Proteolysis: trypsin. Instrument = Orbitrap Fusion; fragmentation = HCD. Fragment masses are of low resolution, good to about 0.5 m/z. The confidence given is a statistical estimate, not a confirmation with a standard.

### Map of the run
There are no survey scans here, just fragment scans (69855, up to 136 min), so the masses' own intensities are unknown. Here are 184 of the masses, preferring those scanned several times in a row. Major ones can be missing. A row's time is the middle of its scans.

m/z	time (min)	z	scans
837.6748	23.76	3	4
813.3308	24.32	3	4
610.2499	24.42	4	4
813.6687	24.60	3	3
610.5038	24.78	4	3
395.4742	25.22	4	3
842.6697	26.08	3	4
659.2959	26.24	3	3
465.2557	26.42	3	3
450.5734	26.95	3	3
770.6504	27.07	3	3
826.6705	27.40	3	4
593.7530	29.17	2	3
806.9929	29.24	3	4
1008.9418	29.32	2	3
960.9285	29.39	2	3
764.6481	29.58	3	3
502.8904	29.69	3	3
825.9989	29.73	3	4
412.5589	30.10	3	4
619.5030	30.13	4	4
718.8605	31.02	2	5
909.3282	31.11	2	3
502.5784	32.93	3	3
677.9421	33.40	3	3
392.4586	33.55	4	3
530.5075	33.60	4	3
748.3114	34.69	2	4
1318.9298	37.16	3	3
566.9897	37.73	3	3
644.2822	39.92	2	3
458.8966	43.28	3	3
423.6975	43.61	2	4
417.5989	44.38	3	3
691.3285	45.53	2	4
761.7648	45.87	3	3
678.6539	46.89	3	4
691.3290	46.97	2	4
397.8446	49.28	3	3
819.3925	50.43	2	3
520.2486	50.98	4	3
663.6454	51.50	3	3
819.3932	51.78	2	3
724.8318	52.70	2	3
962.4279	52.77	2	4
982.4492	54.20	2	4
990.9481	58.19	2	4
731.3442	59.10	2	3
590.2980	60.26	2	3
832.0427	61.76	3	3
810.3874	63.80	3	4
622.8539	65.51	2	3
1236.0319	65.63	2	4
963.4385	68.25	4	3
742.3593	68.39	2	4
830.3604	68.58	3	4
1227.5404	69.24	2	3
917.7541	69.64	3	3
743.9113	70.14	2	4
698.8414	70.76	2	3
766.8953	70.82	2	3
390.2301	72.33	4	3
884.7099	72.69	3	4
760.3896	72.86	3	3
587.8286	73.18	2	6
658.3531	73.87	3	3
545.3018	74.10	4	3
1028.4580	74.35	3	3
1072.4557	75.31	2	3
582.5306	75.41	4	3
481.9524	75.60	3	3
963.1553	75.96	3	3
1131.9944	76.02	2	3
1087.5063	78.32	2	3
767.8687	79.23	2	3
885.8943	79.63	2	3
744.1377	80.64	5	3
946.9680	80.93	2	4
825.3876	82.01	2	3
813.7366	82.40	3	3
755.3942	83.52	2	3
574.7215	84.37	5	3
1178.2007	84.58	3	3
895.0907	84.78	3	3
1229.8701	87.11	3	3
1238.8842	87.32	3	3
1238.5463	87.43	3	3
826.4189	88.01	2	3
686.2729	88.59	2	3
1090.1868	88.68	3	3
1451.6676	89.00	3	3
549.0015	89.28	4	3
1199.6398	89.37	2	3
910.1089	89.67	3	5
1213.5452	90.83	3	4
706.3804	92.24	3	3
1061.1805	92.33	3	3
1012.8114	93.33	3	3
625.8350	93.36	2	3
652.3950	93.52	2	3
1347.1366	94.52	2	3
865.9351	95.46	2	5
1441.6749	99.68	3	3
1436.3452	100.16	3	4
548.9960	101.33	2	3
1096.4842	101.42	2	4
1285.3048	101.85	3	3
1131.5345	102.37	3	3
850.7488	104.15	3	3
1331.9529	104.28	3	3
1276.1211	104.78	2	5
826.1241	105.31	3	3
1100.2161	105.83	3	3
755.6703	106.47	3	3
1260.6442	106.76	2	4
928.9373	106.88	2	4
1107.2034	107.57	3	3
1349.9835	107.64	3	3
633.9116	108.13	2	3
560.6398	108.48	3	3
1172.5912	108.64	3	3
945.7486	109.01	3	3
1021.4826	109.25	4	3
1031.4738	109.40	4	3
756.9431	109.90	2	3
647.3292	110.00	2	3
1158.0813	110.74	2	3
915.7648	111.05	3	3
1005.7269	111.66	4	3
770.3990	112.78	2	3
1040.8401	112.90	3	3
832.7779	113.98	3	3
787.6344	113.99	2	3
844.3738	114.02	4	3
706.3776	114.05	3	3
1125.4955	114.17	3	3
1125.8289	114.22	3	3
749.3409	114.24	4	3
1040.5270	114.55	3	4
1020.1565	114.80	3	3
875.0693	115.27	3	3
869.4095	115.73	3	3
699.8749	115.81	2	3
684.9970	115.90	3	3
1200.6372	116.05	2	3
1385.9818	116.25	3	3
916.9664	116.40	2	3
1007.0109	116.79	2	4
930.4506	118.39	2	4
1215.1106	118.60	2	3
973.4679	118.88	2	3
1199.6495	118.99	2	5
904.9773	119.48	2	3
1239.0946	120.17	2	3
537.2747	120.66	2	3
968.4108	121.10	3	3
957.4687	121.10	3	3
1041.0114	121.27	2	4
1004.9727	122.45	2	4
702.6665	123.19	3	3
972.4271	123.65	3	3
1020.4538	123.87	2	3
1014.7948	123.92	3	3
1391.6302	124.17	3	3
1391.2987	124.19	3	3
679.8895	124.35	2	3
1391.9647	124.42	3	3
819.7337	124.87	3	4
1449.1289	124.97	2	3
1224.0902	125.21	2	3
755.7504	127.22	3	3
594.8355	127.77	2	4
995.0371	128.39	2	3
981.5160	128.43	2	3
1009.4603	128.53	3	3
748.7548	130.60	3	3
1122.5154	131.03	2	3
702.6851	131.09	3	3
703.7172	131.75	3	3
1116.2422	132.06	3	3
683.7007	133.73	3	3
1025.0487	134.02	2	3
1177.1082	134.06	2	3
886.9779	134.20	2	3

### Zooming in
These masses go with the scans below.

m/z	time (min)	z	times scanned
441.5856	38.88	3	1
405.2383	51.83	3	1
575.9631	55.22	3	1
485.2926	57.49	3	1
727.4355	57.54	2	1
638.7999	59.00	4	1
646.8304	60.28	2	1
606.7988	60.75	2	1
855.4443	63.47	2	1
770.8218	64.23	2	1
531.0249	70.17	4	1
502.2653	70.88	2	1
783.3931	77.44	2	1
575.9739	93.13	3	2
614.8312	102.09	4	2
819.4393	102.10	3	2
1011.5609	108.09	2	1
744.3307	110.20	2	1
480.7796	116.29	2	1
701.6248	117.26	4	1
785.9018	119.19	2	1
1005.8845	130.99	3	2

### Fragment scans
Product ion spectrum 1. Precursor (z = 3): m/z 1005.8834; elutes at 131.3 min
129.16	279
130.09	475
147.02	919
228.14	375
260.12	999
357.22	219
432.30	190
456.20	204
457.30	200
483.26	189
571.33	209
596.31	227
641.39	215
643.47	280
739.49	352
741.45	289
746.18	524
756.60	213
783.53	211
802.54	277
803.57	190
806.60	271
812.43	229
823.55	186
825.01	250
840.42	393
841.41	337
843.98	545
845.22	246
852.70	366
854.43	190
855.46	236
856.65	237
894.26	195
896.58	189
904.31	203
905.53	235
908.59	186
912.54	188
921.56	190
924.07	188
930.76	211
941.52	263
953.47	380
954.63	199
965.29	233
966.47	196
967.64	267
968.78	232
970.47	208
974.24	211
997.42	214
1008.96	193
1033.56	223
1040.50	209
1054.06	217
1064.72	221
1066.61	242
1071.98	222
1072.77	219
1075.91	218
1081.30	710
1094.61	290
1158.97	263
Candidate sequences:
* LNEVDLVLHSLEQITVTKQPNGDVIIQ (prob. 99%)
Interpreted peaks:
y2+	260.12
y1+	147.02
b19++	1081.30
b15-H2O++	843.98
b13++	746.18
b17++	953.47
b2+	228.14
b15++	852.70
y10-NH3+	1094.61
b14++	802.54
y8+	855.46
b9+	1033.56
b3+	357.22
b7+	783.53
b5+	571.33
b4+	456.20
y23+++	854.43
b8+	896.58

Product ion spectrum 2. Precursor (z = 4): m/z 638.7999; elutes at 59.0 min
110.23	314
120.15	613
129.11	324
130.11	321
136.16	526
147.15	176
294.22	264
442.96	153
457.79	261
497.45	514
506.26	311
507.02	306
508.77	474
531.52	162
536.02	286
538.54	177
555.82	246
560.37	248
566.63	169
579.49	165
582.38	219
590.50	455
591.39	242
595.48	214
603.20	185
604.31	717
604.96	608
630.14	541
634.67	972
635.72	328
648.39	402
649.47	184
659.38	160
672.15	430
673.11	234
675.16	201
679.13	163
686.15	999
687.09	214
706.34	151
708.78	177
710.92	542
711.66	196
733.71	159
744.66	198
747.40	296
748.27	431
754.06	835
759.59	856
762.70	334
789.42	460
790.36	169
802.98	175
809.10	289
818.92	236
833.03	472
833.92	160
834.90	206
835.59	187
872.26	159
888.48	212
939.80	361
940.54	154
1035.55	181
Candidate sequences:
* (pyro)-QPRPGEVHGEHYFFVNHDEFK (prob. 99%)
Interpreted peaks:
b12++	686.15
p-H2O++++	634.67
b13++	759.59
b19+++	754.06
b11++	604.31
imm F	120.15
b18+++	710.92
imm Y	136.16
b14++	833.03
y6+	789.42
b6+	648.39
b16++	939.80
y1-H2O+	129.11
imm H	110.23
b7+	747.40
b10++	536.02
y2+	294.22
b12+++	457.79
b14+++	555.82
b11-H2O++	595.48
y7+	888.48
y13++	834.90
y5+	675.16
b6+ M+1	649.47
y8+	1035.55
y1+	147.15
b20+++	802.98
y6+ M+1	790.36
b8++	442.96

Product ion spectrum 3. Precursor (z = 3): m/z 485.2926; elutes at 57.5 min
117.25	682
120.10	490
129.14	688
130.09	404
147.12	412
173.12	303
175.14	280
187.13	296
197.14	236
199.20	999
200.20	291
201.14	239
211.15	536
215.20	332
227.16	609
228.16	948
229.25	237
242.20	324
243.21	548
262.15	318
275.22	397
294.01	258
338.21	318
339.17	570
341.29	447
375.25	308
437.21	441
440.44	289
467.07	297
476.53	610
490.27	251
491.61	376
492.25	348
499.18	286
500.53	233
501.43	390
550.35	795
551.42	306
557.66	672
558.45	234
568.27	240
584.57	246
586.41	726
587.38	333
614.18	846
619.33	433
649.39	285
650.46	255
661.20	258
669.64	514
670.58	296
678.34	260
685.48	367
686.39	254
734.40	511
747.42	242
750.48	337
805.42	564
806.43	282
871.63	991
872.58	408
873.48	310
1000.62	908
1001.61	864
Candidate sequences:
* VQLLEGEVTPLKK (prob. 99%)
Interpreted peaks:
y8+	871.63
b2+	228.16
y9+	1000.62
y11++	614.18
y5+	586.41
y1-H2O+	129.14
y10++	557.66
b3+	341.29
y1+	147.12
y8+ M+1	872.58
y2+	275.22
y6+	685.48
y5+ M+1	587.38
y12++	678.34
y5++	294.01

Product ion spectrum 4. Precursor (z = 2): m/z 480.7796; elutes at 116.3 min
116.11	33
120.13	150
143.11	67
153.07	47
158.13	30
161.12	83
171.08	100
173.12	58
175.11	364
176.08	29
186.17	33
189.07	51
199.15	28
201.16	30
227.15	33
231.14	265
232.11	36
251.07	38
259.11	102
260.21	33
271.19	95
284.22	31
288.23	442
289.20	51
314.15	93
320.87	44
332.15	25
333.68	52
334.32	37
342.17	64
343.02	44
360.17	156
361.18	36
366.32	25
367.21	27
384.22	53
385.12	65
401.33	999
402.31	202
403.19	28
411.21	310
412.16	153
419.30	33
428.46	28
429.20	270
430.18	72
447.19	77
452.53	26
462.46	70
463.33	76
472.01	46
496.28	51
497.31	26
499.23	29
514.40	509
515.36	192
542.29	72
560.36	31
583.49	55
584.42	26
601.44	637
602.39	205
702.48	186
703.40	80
Candidate sequences:
* (pyro)-QFTSLLLR (prob. 99%)
Interpreted peaks:
y3+	401.33
y5+	601.44
y4+	514.40
y2+	288.23
y1+	175.11
b4-H2O+	429.20
a2+	231.14
y5+ M+1	602.39
y3+ M+1	402.31
y4+ M+1	515.36
y6+	702.48
b3+	360.17
imm F	120.13
b2+	259.11
y2-NH3+	271.19
y6+ M+1	703.40
b4+	447.19
b5-H2O+	542.29
b3-H2O+	342.17
y5-H2O+	583.49
b3+ M+1	361.18
b5+	560.36
y1-NH3+	158.13
a3+	332.15

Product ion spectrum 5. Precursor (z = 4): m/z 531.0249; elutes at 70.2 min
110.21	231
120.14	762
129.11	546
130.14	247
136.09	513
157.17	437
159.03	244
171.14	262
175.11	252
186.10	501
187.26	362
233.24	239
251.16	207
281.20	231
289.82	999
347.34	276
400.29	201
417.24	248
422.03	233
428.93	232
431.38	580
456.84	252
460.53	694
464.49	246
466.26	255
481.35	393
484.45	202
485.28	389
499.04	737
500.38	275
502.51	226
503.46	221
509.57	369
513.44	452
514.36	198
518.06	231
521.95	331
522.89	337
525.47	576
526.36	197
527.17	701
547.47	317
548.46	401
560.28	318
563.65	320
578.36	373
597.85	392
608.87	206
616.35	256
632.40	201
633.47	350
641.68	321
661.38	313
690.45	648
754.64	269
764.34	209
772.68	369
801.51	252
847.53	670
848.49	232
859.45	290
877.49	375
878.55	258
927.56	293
Candidate sequences:
* KEDELPFHVVAYDFGAKR (prob. 99%)
Interpreted peaks:
y5++	289.82
imm F	120.14
b8++	499.04
y4+	431.38
imm Y	136.09
y1-H2O+	157.17
b9++	548.46
b10++	597.85
y5+	578.36
b13++	772.68
b11++	633.47
y10++	563.65
y5-H2O+	560.28
y8+	927.56
b7+	859.45
y6++	347.34
y1+	175.11
y8++	464.49
y7++	428.93
imm H	110.21

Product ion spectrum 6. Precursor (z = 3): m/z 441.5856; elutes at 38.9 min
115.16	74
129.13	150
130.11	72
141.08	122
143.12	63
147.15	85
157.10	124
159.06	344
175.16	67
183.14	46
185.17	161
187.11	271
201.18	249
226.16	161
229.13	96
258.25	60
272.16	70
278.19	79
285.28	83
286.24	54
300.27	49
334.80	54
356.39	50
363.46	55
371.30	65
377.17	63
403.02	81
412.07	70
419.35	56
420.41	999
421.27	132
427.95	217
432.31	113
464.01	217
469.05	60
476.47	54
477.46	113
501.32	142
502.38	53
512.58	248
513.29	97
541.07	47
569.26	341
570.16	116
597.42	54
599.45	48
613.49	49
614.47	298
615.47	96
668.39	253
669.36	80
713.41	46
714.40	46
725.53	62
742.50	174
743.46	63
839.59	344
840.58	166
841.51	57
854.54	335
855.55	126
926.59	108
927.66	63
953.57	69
Candidate sequences:
* GEIPSPQLTRPK (prob. 99%)
Interpreted peaks:
y7++	420.41
y7+	839.59
a2+	159.06
y10++	569.26
y5+	614.47
b2+	187.11
y9++	512.58
y8++	464.01
y6+	742.50
y7+ M+1	840.58
y2-H2O+	226.16
y1-H2O+	129.13
y4+	501.32
y8+	926.59
y5+ M+1	615.47
y1+	147.15
b8-H2O++	403.02
a3+	272.16
y8+ M+1	927.66
y6+ M+1	743.46
y5-NH3+	597.42
y4+ M+1	502.38
b3+	300.27

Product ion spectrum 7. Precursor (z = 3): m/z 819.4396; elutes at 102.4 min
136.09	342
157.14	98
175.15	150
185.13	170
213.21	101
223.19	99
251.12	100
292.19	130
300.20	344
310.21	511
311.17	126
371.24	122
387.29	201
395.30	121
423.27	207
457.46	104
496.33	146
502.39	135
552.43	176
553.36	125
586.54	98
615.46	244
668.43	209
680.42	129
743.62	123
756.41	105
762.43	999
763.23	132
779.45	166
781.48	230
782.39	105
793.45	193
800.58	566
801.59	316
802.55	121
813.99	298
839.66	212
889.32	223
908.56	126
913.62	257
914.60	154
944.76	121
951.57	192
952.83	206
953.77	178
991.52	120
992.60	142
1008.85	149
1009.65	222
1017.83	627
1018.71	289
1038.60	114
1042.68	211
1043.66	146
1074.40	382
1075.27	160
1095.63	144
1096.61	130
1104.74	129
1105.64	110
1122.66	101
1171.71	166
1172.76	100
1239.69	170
Candidate sequences:
* ATHIEQVETLYEELGKIDIVR (prob. 99%)
Interpreted peaks:
y19+++ or b7-NH3+	762.43
y17++	1017.83
y7+	800.58
b3+	310.21
y18++	1074.40
imm Y	136.09
y7+ M+1	801.59
y8+	913.62
y5+	615.46
y15++	889.32
y14++	839.66
y9+	1042.68
b4+	423.27
y3+	387.29
b5+	552.43
b7+	779.45
y10+	1171.71
y8+ M+1	914.60
y1+	175.15
y9+ M+1	1043.66
y4+	502.39
b3-H2O+	292.19
b6+	680.42
b8+	908.56
y6+	743.62
a4+	395.30
b9-H2O+	991.52
y8++	457.46
b10+	1122.66
y10+ M+1	1172.76
y10++	586.54
y1-H2O+	157.14

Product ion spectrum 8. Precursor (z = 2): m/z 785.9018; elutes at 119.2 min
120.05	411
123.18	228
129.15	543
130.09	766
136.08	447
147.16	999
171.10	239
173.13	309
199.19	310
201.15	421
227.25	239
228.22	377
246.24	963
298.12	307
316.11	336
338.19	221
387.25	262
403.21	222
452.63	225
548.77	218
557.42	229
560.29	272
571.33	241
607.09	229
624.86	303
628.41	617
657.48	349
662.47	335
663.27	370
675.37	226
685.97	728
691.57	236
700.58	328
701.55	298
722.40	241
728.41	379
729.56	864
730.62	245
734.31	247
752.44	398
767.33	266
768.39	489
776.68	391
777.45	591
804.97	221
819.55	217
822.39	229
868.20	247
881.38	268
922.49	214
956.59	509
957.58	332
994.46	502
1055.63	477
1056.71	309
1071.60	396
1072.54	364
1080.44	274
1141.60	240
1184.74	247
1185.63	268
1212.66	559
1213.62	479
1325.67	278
Candidate sequences:
* LSDAEVDELFALVK plus a sodium ion in place of a proton (+21.982 Da), site not determined (prob. 90%)
Interpreted peaks:
y1+	147.16
y2+	246.24
y13++	729.56
y12++	685.97
y11++	628.41
b11+	1212.66
y1-H2O+	129.15
y8+	956.59
b9+	994.46
b11+ M+1	1213.62
y9+	1055.63
b2+	201.15
imm F	120.05
b7+	752.44
p-H2O++	776.68
y2-H2O+	228.22
b3+	316.11
y8+ M+1	957.58
y9+ M+1	1056.71
a2+	173.13
b3-H2O+	298.12
b12+	1325.67
b8+	881.38
b4+	387.25
b7-H2O+	734.31
y10+	1184.74
b10+	1141.60
y7+	819.55

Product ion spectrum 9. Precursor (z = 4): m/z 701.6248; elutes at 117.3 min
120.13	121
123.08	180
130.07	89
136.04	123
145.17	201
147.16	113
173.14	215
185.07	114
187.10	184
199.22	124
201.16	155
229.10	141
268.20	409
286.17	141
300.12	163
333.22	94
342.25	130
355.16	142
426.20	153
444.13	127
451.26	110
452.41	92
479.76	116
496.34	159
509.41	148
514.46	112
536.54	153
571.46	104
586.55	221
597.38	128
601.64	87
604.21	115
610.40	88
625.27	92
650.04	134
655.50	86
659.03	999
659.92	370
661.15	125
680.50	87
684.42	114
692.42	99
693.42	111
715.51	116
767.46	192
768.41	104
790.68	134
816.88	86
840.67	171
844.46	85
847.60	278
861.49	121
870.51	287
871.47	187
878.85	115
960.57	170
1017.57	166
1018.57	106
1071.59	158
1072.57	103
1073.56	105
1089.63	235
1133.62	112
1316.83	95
Candidate sequences:
* ATILDLSCNKLTTLPSDFCGLTHLVK (prob. 90%)
Interpreted peaks:
y12++	659.03
b3-H2O+	268.20
y8+	870.51
b2+	173.14
a2+	145.17
y7+	767.46
y8+ M+1	871.47
y9+	1017.57
y4+	496.34
y9++	509.41
b3+	286.17
y3-NH3+	342.25
y5+	597.38
imm F	120.13
y13++	715.51
y1+	147.16
y6-NH3+	693.42
y9+ M+1	1018.57
y7+ M+1	768.41
y6-H2O+	692.42
y1-NH3+	130.07
y11++ or b6-NH3+	610.40

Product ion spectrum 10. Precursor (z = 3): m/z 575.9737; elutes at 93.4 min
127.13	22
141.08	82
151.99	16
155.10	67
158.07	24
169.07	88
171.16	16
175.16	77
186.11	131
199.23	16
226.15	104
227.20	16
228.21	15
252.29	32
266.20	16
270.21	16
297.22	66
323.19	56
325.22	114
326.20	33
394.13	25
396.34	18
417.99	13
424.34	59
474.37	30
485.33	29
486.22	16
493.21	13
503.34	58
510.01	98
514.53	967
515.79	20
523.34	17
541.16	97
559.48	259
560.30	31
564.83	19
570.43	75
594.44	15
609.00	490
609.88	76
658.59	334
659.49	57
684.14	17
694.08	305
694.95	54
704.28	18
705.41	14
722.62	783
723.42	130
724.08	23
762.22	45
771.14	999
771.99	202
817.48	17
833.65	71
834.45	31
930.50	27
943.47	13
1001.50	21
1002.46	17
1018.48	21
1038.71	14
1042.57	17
Candidate sequences:
* ANPGAVVVAIICDRGDR (prob. 90%)
Interpreted peaks:
y15++	771.14
y15+++	514.53
y14++	722.62
y11++	609.00
y12++	658.59
y13++	694.08
y10++	559.48
b2+	186.11
y9++	510.01
b2-NH3+	169.07
y1+	175.16
y4+	503.34
b4-NH3+	323.19
y4++	252.29
y8++	474.37
y4-H2O+	485.33
y8-NH3+	930.50
b5-NH3+	394.13
y9+	1018.48
y9-NH3+	1001.50
y9-NH3+ M+1	1002.46

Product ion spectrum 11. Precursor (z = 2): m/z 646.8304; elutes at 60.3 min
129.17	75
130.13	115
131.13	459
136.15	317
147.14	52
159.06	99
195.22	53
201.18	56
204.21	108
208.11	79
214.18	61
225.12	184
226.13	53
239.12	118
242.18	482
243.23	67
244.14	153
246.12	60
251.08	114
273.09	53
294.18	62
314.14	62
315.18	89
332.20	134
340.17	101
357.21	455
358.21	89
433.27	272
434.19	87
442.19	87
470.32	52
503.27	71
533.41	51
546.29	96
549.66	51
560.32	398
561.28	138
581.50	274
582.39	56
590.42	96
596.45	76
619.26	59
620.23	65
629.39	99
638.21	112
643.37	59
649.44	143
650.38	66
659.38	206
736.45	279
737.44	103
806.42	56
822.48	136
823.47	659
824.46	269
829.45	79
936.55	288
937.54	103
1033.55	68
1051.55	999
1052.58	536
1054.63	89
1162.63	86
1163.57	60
Candidate sequences:
* LQDLSSCITQGK (prob. 90%)
Interpreted peaks:
y10+	1051.55
y8+	823.47
y10+ M+1	1052.58
b2+	242.18
b3+	357.21
y9+	936.55
y7+	736.45
y11-H2O++	581.50
y4+	433.27
y8+ M+1	824.46
b2-NH3+	225.12
y6+	649.44
y3+	332.20
y1-NH3+	130.13
y2+	204.21
y9+ M+1	937.54
y7+ M+1	737.44
b3-NH3+	340.17
y11++	590.42
y5+	546.29
y3-NH3+	315.18
b3+ M+1	358.21
y4+ M+1	434.19
y11-NH3+	1162.63
y1-H2O+	129.17
y10-H2O+	1033.55
y6+ M+1	650.38
y3-H2O+	314.14
a2+	214.18
y11-NH3+ M+1	1163.57
y8-NH3+	806.42
y1+	147.14
b4+	470.32

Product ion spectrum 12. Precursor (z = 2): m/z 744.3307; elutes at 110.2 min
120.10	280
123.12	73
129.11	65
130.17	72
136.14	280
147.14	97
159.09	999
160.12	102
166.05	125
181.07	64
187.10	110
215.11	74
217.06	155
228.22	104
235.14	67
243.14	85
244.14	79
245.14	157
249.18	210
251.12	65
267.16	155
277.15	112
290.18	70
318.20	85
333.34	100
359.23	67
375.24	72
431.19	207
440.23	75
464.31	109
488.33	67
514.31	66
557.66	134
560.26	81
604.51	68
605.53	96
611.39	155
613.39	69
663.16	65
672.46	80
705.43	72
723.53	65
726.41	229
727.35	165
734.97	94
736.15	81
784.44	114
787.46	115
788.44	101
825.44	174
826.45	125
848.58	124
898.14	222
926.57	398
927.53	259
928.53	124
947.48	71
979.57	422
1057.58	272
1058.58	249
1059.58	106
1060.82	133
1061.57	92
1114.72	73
Candidate sequences:
* DEWMTVDFMSVK (prob. 99%)
Interpreted peaks:
imm W	159.09
y8+	926.57
imm F	120.10
y9+	1057.58
y8+ M+1	927.53
y6+	726.41
b3+	431.19
y7+	825.44
b2+	245.14
a2+	217.06
y5+	611.39
y4+	464.31
y2-H2O+	228.22
y3+	333.34
y1+	147.14
y1-NH3+	130.17
y10-H2O++	613.39
y1-H2O+	129.11
b5+	663.16

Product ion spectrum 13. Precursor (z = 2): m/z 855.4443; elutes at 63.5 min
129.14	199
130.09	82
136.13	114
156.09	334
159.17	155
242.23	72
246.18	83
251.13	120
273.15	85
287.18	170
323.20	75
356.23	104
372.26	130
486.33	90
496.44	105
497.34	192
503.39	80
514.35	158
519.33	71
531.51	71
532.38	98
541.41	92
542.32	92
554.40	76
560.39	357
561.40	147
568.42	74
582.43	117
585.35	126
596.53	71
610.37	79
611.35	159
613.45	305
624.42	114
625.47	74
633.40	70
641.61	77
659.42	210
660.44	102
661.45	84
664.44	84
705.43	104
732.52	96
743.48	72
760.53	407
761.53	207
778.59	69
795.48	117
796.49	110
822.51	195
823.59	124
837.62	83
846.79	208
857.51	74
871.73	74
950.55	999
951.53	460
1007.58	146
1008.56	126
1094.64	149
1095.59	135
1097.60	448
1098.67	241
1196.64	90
Candidate sequences:
* KLNSAVFPGGQGGPLMH (prob. 99%)
Interpreted peaks:
y10+	950.55
y10+ M+1	951.53
y11+	1097.60
b7+	760.53
y1+	156.09
b6+	613.45
y11+ M+1	1098.67
p-H2O++	846.79
b7+ M+1	761.53
y4+ or b5-NH3+	497.34
y2+	287.18
y6+	611.35
b5+	514.35
a6+	585.35
y8+	796.49
b5-H2O+	496.44
b3+	356.23
a7+	732.52
y12+	1196.64
a5+	486.33
y5+	554.40
b8+	857.51
b7-NH3+	743.48
b2+	242.23
b6-NH3+	596.53

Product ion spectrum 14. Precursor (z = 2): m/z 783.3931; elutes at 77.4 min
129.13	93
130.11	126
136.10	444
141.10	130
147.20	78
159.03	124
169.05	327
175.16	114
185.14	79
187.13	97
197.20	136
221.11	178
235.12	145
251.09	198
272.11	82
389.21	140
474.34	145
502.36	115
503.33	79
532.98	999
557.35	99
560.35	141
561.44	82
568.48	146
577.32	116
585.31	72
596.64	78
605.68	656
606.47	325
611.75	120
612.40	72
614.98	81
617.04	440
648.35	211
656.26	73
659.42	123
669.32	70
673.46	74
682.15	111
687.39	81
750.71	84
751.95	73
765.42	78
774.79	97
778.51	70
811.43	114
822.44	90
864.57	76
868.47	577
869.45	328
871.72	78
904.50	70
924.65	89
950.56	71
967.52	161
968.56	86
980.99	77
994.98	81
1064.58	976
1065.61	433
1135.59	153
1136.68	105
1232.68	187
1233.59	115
Candidate sequences:
* YGLPAPVGYACTTPR (prob. 90%)
Interpreted peaks:
y10++	532.98
y10+	1064.58
y8+	868.47
y12++	617.04
y10+ M+1	1065.61
y8+ M+1	869.45
y6+	648.35
y12+	1232.68
b2+	221.11
y9+	967.52
y11+	1135.59
y11++	568.48
y4+	474.34
y5-NH3+	560.35
y5+	577.32
b5+	502.36
y12+ M+1	1233.59
y1+	175.16
y7+	811.43
y11+ M+1	1136.68
y9+ M+1	968.56
y2+	272.11
y13++	673.46
y9-NH3+	950.56

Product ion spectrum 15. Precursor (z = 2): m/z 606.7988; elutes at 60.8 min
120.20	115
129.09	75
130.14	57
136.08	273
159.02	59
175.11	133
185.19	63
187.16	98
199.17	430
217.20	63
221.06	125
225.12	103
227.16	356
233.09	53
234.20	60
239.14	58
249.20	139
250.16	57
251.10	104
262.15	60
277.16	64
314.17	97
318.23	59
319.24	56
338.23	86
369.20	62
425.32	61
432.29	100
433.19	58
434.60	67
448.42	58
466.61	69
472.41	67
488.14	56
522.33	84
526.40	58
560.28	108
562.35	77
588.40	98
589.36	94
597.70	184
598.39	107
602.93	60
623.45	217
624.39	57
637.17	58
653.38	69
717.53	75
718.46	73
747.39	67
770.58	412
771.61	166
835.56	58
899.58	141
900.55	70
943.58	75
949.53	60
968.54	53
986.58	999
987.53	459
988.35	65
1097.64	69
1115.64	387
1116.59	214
Candidate sequences:
* PESEFTAIYR (prob. 99%)
Interpreted peaks:
y8+	986.58
y8+ M+1	987.53
a2+	199.17
y6+	770.58
y9+	1115.64
b2+	227.16
imm Y	136.08
y5+	623.45
y9+ M+1	1116.59
p-H2O++	597.70
y6+ M+1	771.61
y7+	899.58
y1+	175.11
imm F	120.20
b3+	314.17
y2+	338.23
y4+	522.33
a5+	562.35
y7+ M+1	900.55
y9-H2O+	1097.64
b4-H2O+	425.32
y5+ M+1	624.39
y8-H2O+	968.54

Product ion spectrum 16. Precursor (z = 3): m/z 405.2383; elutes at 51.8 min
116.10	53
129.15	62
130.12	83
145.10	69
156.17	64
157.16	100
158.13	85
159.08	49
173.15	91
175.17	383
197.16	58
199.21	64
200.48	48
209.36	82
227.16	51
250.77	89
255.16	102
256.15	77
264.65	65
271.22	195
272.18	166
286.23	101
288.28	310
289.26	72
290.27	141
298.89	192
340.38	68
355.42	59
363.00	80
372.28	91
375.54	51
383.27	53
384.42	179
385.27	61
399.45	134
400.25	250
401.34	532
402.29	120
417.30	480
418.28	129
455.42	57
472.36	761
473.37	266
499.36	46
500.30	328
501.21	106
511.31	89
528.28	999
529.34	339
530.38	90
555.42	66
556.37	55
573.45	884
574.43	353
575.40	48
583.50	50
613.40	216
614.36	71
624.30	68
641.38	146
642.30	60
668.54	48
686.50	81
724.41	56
Candidate sequences:
* DRQQLTALIR (prob. 99%)
Interpreted peaks:
b4+	528.28
y5+	573.45
y4+	472.36
y3+	401.34
y1+	175.17
y5+ M+1	574.43
b4+ M+1	529.34
a4+	500.30
y2+	288.28
y4+ M+1	473.37
b3+	400.25
y2-NH3+	271.22
b5+	641.38
y3+ M+1	402.29
b2-NH3+	255.16
y1-H2O+	157.16
b4-NH3+ or b9-H2O++	511.31
y6+	686.50
y5-H2O+	555.42
b4++	264.65
b5+ M+1	642.30
b6-H2O+	724.41
y6-H2O+	668.54

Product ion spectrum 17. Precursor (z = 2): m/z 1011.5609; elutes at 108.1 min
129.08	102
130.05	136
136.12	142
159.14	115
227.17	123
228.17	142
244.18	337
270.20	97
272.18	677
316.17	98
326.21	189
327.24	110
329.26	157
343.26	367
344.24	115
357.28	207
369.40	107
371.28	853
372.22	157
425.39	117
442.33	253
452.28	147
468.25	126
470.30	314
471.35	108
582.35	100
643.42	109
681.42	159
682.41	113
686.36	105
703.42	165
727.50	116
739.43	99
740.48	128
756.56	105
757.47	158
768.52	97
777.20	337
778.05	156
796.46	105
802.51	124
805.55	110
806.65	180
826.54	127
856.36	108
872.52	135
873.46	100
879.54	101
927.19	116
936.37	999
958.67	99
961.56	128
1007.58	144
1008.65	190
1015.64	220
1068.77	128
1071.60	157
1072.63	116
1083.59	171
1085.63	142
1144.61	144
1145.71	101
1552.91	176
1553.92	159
Candidate sequences:
* TGLVVPLDAANVDTDAIIPK (prob. 99%)
Interpreted peaks:
b4+	371.28
b3+	272.18
a4+	343.26
y15++	777.20
y2+ or a3+	244.18
b5+ or y4+	470.30
a5+	442.33
y3+	357.28
y15+	1552.91
y15+ M+1	1553.92
y7+	757.47
b4+ M+1	372.22
b5-H2O+	452.28
y10+	1085.63
y1-NH3+	130.05
y8+	872.52
y7-NH3+	740.48
y16++	826.54
y2-NH3+	227.17
b2+	159.14
y1-H2O+	129.08
y7-H2O+	739.43

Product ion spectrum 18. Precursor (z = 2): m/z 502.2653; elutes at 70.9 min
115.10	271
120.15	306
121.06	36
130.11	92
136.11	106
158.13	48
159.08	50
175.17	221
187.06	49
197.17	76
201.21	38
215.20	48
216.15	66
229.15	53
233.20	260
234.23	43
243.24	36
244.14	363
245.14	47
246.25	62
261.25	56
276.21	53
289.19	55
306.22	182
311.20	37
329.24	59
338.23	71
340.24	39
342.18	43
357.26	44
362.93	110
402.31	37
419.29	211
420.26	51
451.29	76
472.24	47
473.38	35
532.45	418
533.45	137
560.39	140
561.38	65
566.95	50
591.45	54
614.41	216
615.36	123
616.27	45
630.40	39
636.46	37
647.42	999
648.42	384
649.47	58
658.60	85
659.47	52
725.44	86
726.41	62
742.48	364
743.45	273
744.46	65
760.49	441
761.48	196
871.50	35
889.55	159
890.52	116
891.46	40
Candidate sequences:
* GGEIDLIMR (prob. 99%)
Interpreted peaks:
y5+	647.42
y6+	760.49
y4+	532.45
y5+ M+1	648.42
b3+	244.14
b2+	115.10
y1+	175.17
y3+	419.29
y6+ M+1	761.48
y2+	306.22
y7+	889.55
y4+ M+1	533.45
y7+ M+1	890.52
a3+	216.15
a4+	329.24
y2-NH3+	289.19
y3+ M+1	420.26
y1-NH3+	158.13
b5+	472.24
b4+	357.26
y5-NH3+	630.40
y3-NH3+	402.31
y7-H2O+	871.50

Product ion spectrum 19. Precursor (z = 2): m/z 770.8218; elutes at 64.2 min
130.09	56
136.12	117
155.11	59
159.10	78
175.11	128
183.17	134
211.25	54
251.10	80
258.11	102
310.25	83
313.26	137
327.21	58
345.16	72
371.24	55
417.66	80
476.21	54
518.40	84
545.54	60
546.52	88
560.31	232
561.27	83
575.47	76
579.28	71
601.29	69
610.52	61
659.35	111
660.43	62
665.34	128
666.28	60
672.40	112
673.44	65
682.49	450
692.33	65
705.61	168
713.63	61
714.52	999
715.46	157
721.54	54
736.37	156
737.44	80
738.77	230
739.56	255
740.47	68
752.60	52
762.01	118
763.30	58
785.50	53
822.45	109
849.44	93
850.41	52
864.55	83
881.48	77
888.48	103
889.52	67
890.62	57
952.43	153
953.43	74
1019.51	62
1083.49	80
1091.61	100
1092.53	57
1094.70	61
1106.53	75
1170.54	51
Candidate sequences:
* LPGCSMCLAM[+15.9949]NNDR (prob. 90%)
Interpreted peaks:
y13++	714.52
y6+	736.37
y8+	952.43
a2+	183.17
y1+	175.11
y5+	665.34
p-H2O++	762.01
y7+	849.44
y4+	518.40
y9+	1083.49
y6+ M+1	737.44
y8+ M+1	953.43
b7+	692.33
y5+ M+1	666.28
b4+	371.24
b2+	211.25
y7+ M+1	850.41
y10+	1170.54

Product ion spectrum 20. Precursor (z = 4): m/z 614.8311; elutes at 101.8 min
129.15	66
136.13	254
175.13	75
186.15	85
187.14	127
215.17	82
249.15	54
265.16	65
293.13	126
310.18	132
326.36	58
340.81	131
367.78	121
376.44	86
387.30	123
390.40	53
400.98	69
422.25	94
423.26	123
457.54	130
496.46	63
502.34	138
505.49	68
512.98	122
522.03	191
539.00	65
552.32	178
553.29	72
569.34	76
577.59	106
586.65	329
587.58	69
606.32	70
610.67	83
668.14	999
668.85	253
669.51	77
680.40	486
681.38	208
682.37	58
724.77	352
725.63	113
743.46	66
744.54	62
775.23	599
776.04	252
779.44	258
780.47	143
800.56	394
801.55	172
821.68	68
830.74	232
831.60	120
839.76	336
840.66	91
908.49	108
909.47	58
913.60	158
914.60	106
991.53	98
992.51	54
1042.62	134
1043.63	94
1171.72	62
Same neutral mass as scan 7, at another charge. Shared peaks include that scan's y6+, y7+, y8+, y8++, y9+, y10+, y10++ and y14++.
Candidate sequences:
* ATHIEQVETLYEELGKIDIVR (prob. 99%)
Interpreted peaks:
y11++	668.14
y13++	775.23
b6+	680.40
y7+	800.56
y12++	724.77
y14++	839.76
y10++	586.65
b7+	779.44
imm Y	136.13
b6+ M+1	681.38
y9++	522.03
b5+	552.32
y7+ M+1	801.55
y8+	913.60
b7+ M+1	780.47
y4+	502.34
y9+	1042.62
b3+	310.18
b6++	340.81
y8++	457.54
y3+	387.30
b4+	423.26
b8+	908.49
y10-H2O++	577.59
y8+ M+1	914.60
b9-H2O+	991.53
y9+ M+1	1043.63
p-H2O++++	610.67
y1+	175.13
b5+ M+1	553.29
y7++	400.98
b9++	505.49
y6+	743.46
y10+	1171.72
b8+ M+1	909.47
b7++	390.40

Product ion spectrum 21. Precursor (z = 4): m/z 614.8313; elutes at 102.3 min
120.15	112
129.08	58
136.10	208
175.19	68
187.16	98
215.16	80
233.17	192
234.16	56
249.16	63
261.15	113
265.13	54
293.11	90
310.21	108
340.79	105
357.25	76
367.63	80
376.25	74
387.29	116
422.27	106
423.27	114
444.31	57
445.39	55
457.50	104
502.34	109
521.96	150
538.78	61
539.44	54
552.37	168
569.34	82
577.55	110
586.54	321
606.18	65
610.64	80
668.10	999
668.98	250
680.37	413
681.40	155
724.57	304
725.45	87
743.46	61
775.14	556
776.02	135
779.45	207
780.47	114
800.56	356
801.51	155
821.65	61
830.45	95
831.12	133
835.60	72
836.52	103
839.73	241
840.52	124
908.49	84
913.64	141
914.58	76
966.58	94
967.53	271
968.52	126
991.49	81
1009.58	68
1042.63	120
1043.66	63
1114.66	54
The same precursor as scan 20. The peaks in common include scan 20's y8++, y9+, y9++, y10++, y11++, y12++, y13++ and y14++.
Candidate sequences:
* ATHIEQVETLYEELGKIDIVR (prob. 99%)
Interpreted peaks:
y11++	668.10
y13++	775.14
b6+	680.37
y7+	800.56
y10++	586.54
y12++	724.57
y14++	839.73
imm Y	136.10
b7+	779.45
b5+	552.37
b6+ M+1	681.40
y7+ M+1	801.51
y9++	521.96
y8+	913.64
y9+	1042.63
y3+	387.29
b7+ M+1	780.47
b4+	423.27
y10-H2O++	577.55
y4+	502.34
b3+	310.21
b6++	340.79
y8++	457.50
y14-H2O++	830.45
b8+	908.49
b9-H2O+	991.49
p-H2O++++	610.64
y8+ M+1	914.58
y1+	175.19
b9+	1009.58
y9+ M+1	1043.66
y6+	743.46

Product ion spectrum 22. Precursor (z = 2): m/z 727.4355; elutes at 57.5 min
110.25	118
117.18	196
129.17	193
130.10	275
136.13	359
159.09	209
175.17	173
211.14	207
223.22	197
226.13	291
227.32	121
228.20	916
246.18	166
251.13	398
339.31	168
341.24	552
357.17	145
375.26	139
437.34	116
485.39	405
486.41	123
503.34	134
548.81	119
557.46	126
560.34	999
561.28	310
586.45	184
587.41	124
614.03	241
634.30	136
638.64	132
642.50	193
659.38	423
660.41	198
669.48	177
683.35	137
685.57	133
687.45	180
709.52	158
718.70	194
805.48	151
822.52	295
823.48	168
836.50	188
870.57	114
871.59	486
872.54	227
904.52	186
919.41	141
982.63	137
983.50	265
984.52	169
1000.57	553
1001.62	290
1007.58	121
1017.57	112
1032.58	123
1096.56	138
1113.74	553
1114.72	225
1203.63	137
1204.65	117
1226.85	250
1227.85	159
Same neutral mass as scan 3, in a different charge state and at about the same time. Recurring here: scan 3's b2+, b3+, y5+, y6+, y8+, y9+, y10++ and y11++.
Candidate sequences:
* VQLLEGEVTPLKK (prob. 99%)
Interpreted peaks:
b2+	228.20
y10+	1113.74
y9+	1000.57
b3+	341.24
y8+	871.59
y4+	485.39
y9+ M+1	1001.62
y1-NH3+	130.10
y11+	1226.85
y11++	614.03
y8+ M+1	872.54
y10+ M+1	1114.72
b2-NH3+	211.14
p-H2O++	718.70
y1-H2O+	129.17
y5+	586.45
y11+ M+1	1227.85
y9-H2O+	982.63
y6+	685.57
y10++	557.46
y4+ M+1	486.41
b4-NH3+	437.34

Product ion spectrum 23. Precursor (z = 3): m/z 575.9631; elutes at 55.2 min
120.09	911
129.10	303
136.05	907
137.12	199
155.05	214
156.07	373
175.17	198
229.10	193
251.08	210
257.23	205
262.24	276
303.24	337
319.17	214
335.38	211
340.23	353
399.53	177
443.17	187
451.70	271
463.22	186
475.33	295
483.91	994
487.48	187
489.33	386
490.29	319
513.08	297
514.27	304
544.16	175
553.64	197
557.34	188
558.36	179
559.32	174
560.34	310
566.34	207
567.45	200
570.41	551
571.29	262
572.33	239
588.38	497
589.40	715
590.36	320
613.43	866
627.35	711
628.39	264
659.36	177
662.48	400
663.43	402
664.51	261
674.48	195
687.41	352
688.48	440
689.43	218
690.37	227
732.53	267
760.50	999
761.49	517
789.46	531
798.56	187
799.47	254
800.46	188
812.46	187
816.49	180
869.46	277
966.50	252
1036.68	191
Relative to scan 13, the neutral mass is about 15.99 Da heavier. Recurring here: scan 13's b5+, b6+, b7+ and y1+. Shifted by that mass: that scan's y2+ to 303.24, y5+ to 570.41, y6+ to 627.35, y8+ to 812.46, y10+ to 966.50.
Candidate sequences:
* KLNSAVFPGGQGGPLM(ox)H (prob. 98%)
Interpreted peaks:
b7+	760.50
y10++	483.91
imm F	120.09
b6+	613.43
y6+	627.35
y5+	570.41
b7+ M+1	761.49
y1+	156.07
y2+	303.24
b5+	514.27
y4+	513.08
y9+	869.46
a7+	732.53
y6+ M+1	628.39
y5+ M+1	571.29
y16++	799.47
y10+	966.50
y4++	257.23
y11++	557.34
y8+	812.46
b4+	443.17

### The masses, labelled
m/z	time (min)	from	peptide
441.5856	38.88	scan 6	GEIPSPQLTRPK
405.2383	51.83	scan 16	DRQQLTALIR
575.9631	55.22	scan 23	KLNSAVFPGGQGGPLM(ox)H
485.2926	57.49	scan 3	VQLLEGEVTPLKK
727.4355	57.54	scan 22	VQLLEGEVTPLKK
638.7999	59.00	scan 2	(pyro)-QPRPGEVHGEHYFFVNHDEFK
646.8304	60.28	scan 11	LQDLSSCITQGK
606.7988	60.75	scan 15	PESEFTAIYR
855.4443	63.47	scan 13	KLNSAVFPGGQGGPLMH
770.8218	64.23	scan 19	LPGCSMCLAM[+15.9949]NNDR
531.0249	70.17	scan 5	KEDELPFHVVAYDFGAKR
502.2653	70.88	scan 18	GGEIDLIMR
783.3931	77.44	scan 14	YGLPAPVGYACTTPR
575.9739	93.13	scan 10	ANPGAVVVAIICDRGDR
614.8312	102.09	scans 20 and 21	ATHIEQVETLYEELGKIDIVR
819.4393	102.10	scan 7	ATHIEQVETLYEELGKIDIVR
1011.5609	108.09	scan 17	TGLVVPLDAANVDTDAIIPK
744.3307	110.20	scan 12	DEWMTVDFMSVK
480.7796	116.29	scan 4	(pyro)-QFTSLLLR
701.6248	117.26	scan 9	ATILDLSCNKLTTLPSDFCGLTHLVK
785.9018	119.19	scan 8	LSDAEVDELFALVK plus a sodium ion in place of a proton (+21.982 Da), site not determined
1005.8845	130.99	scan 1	LNEVDLVLHSLEQITVTKQPNGDVIIQ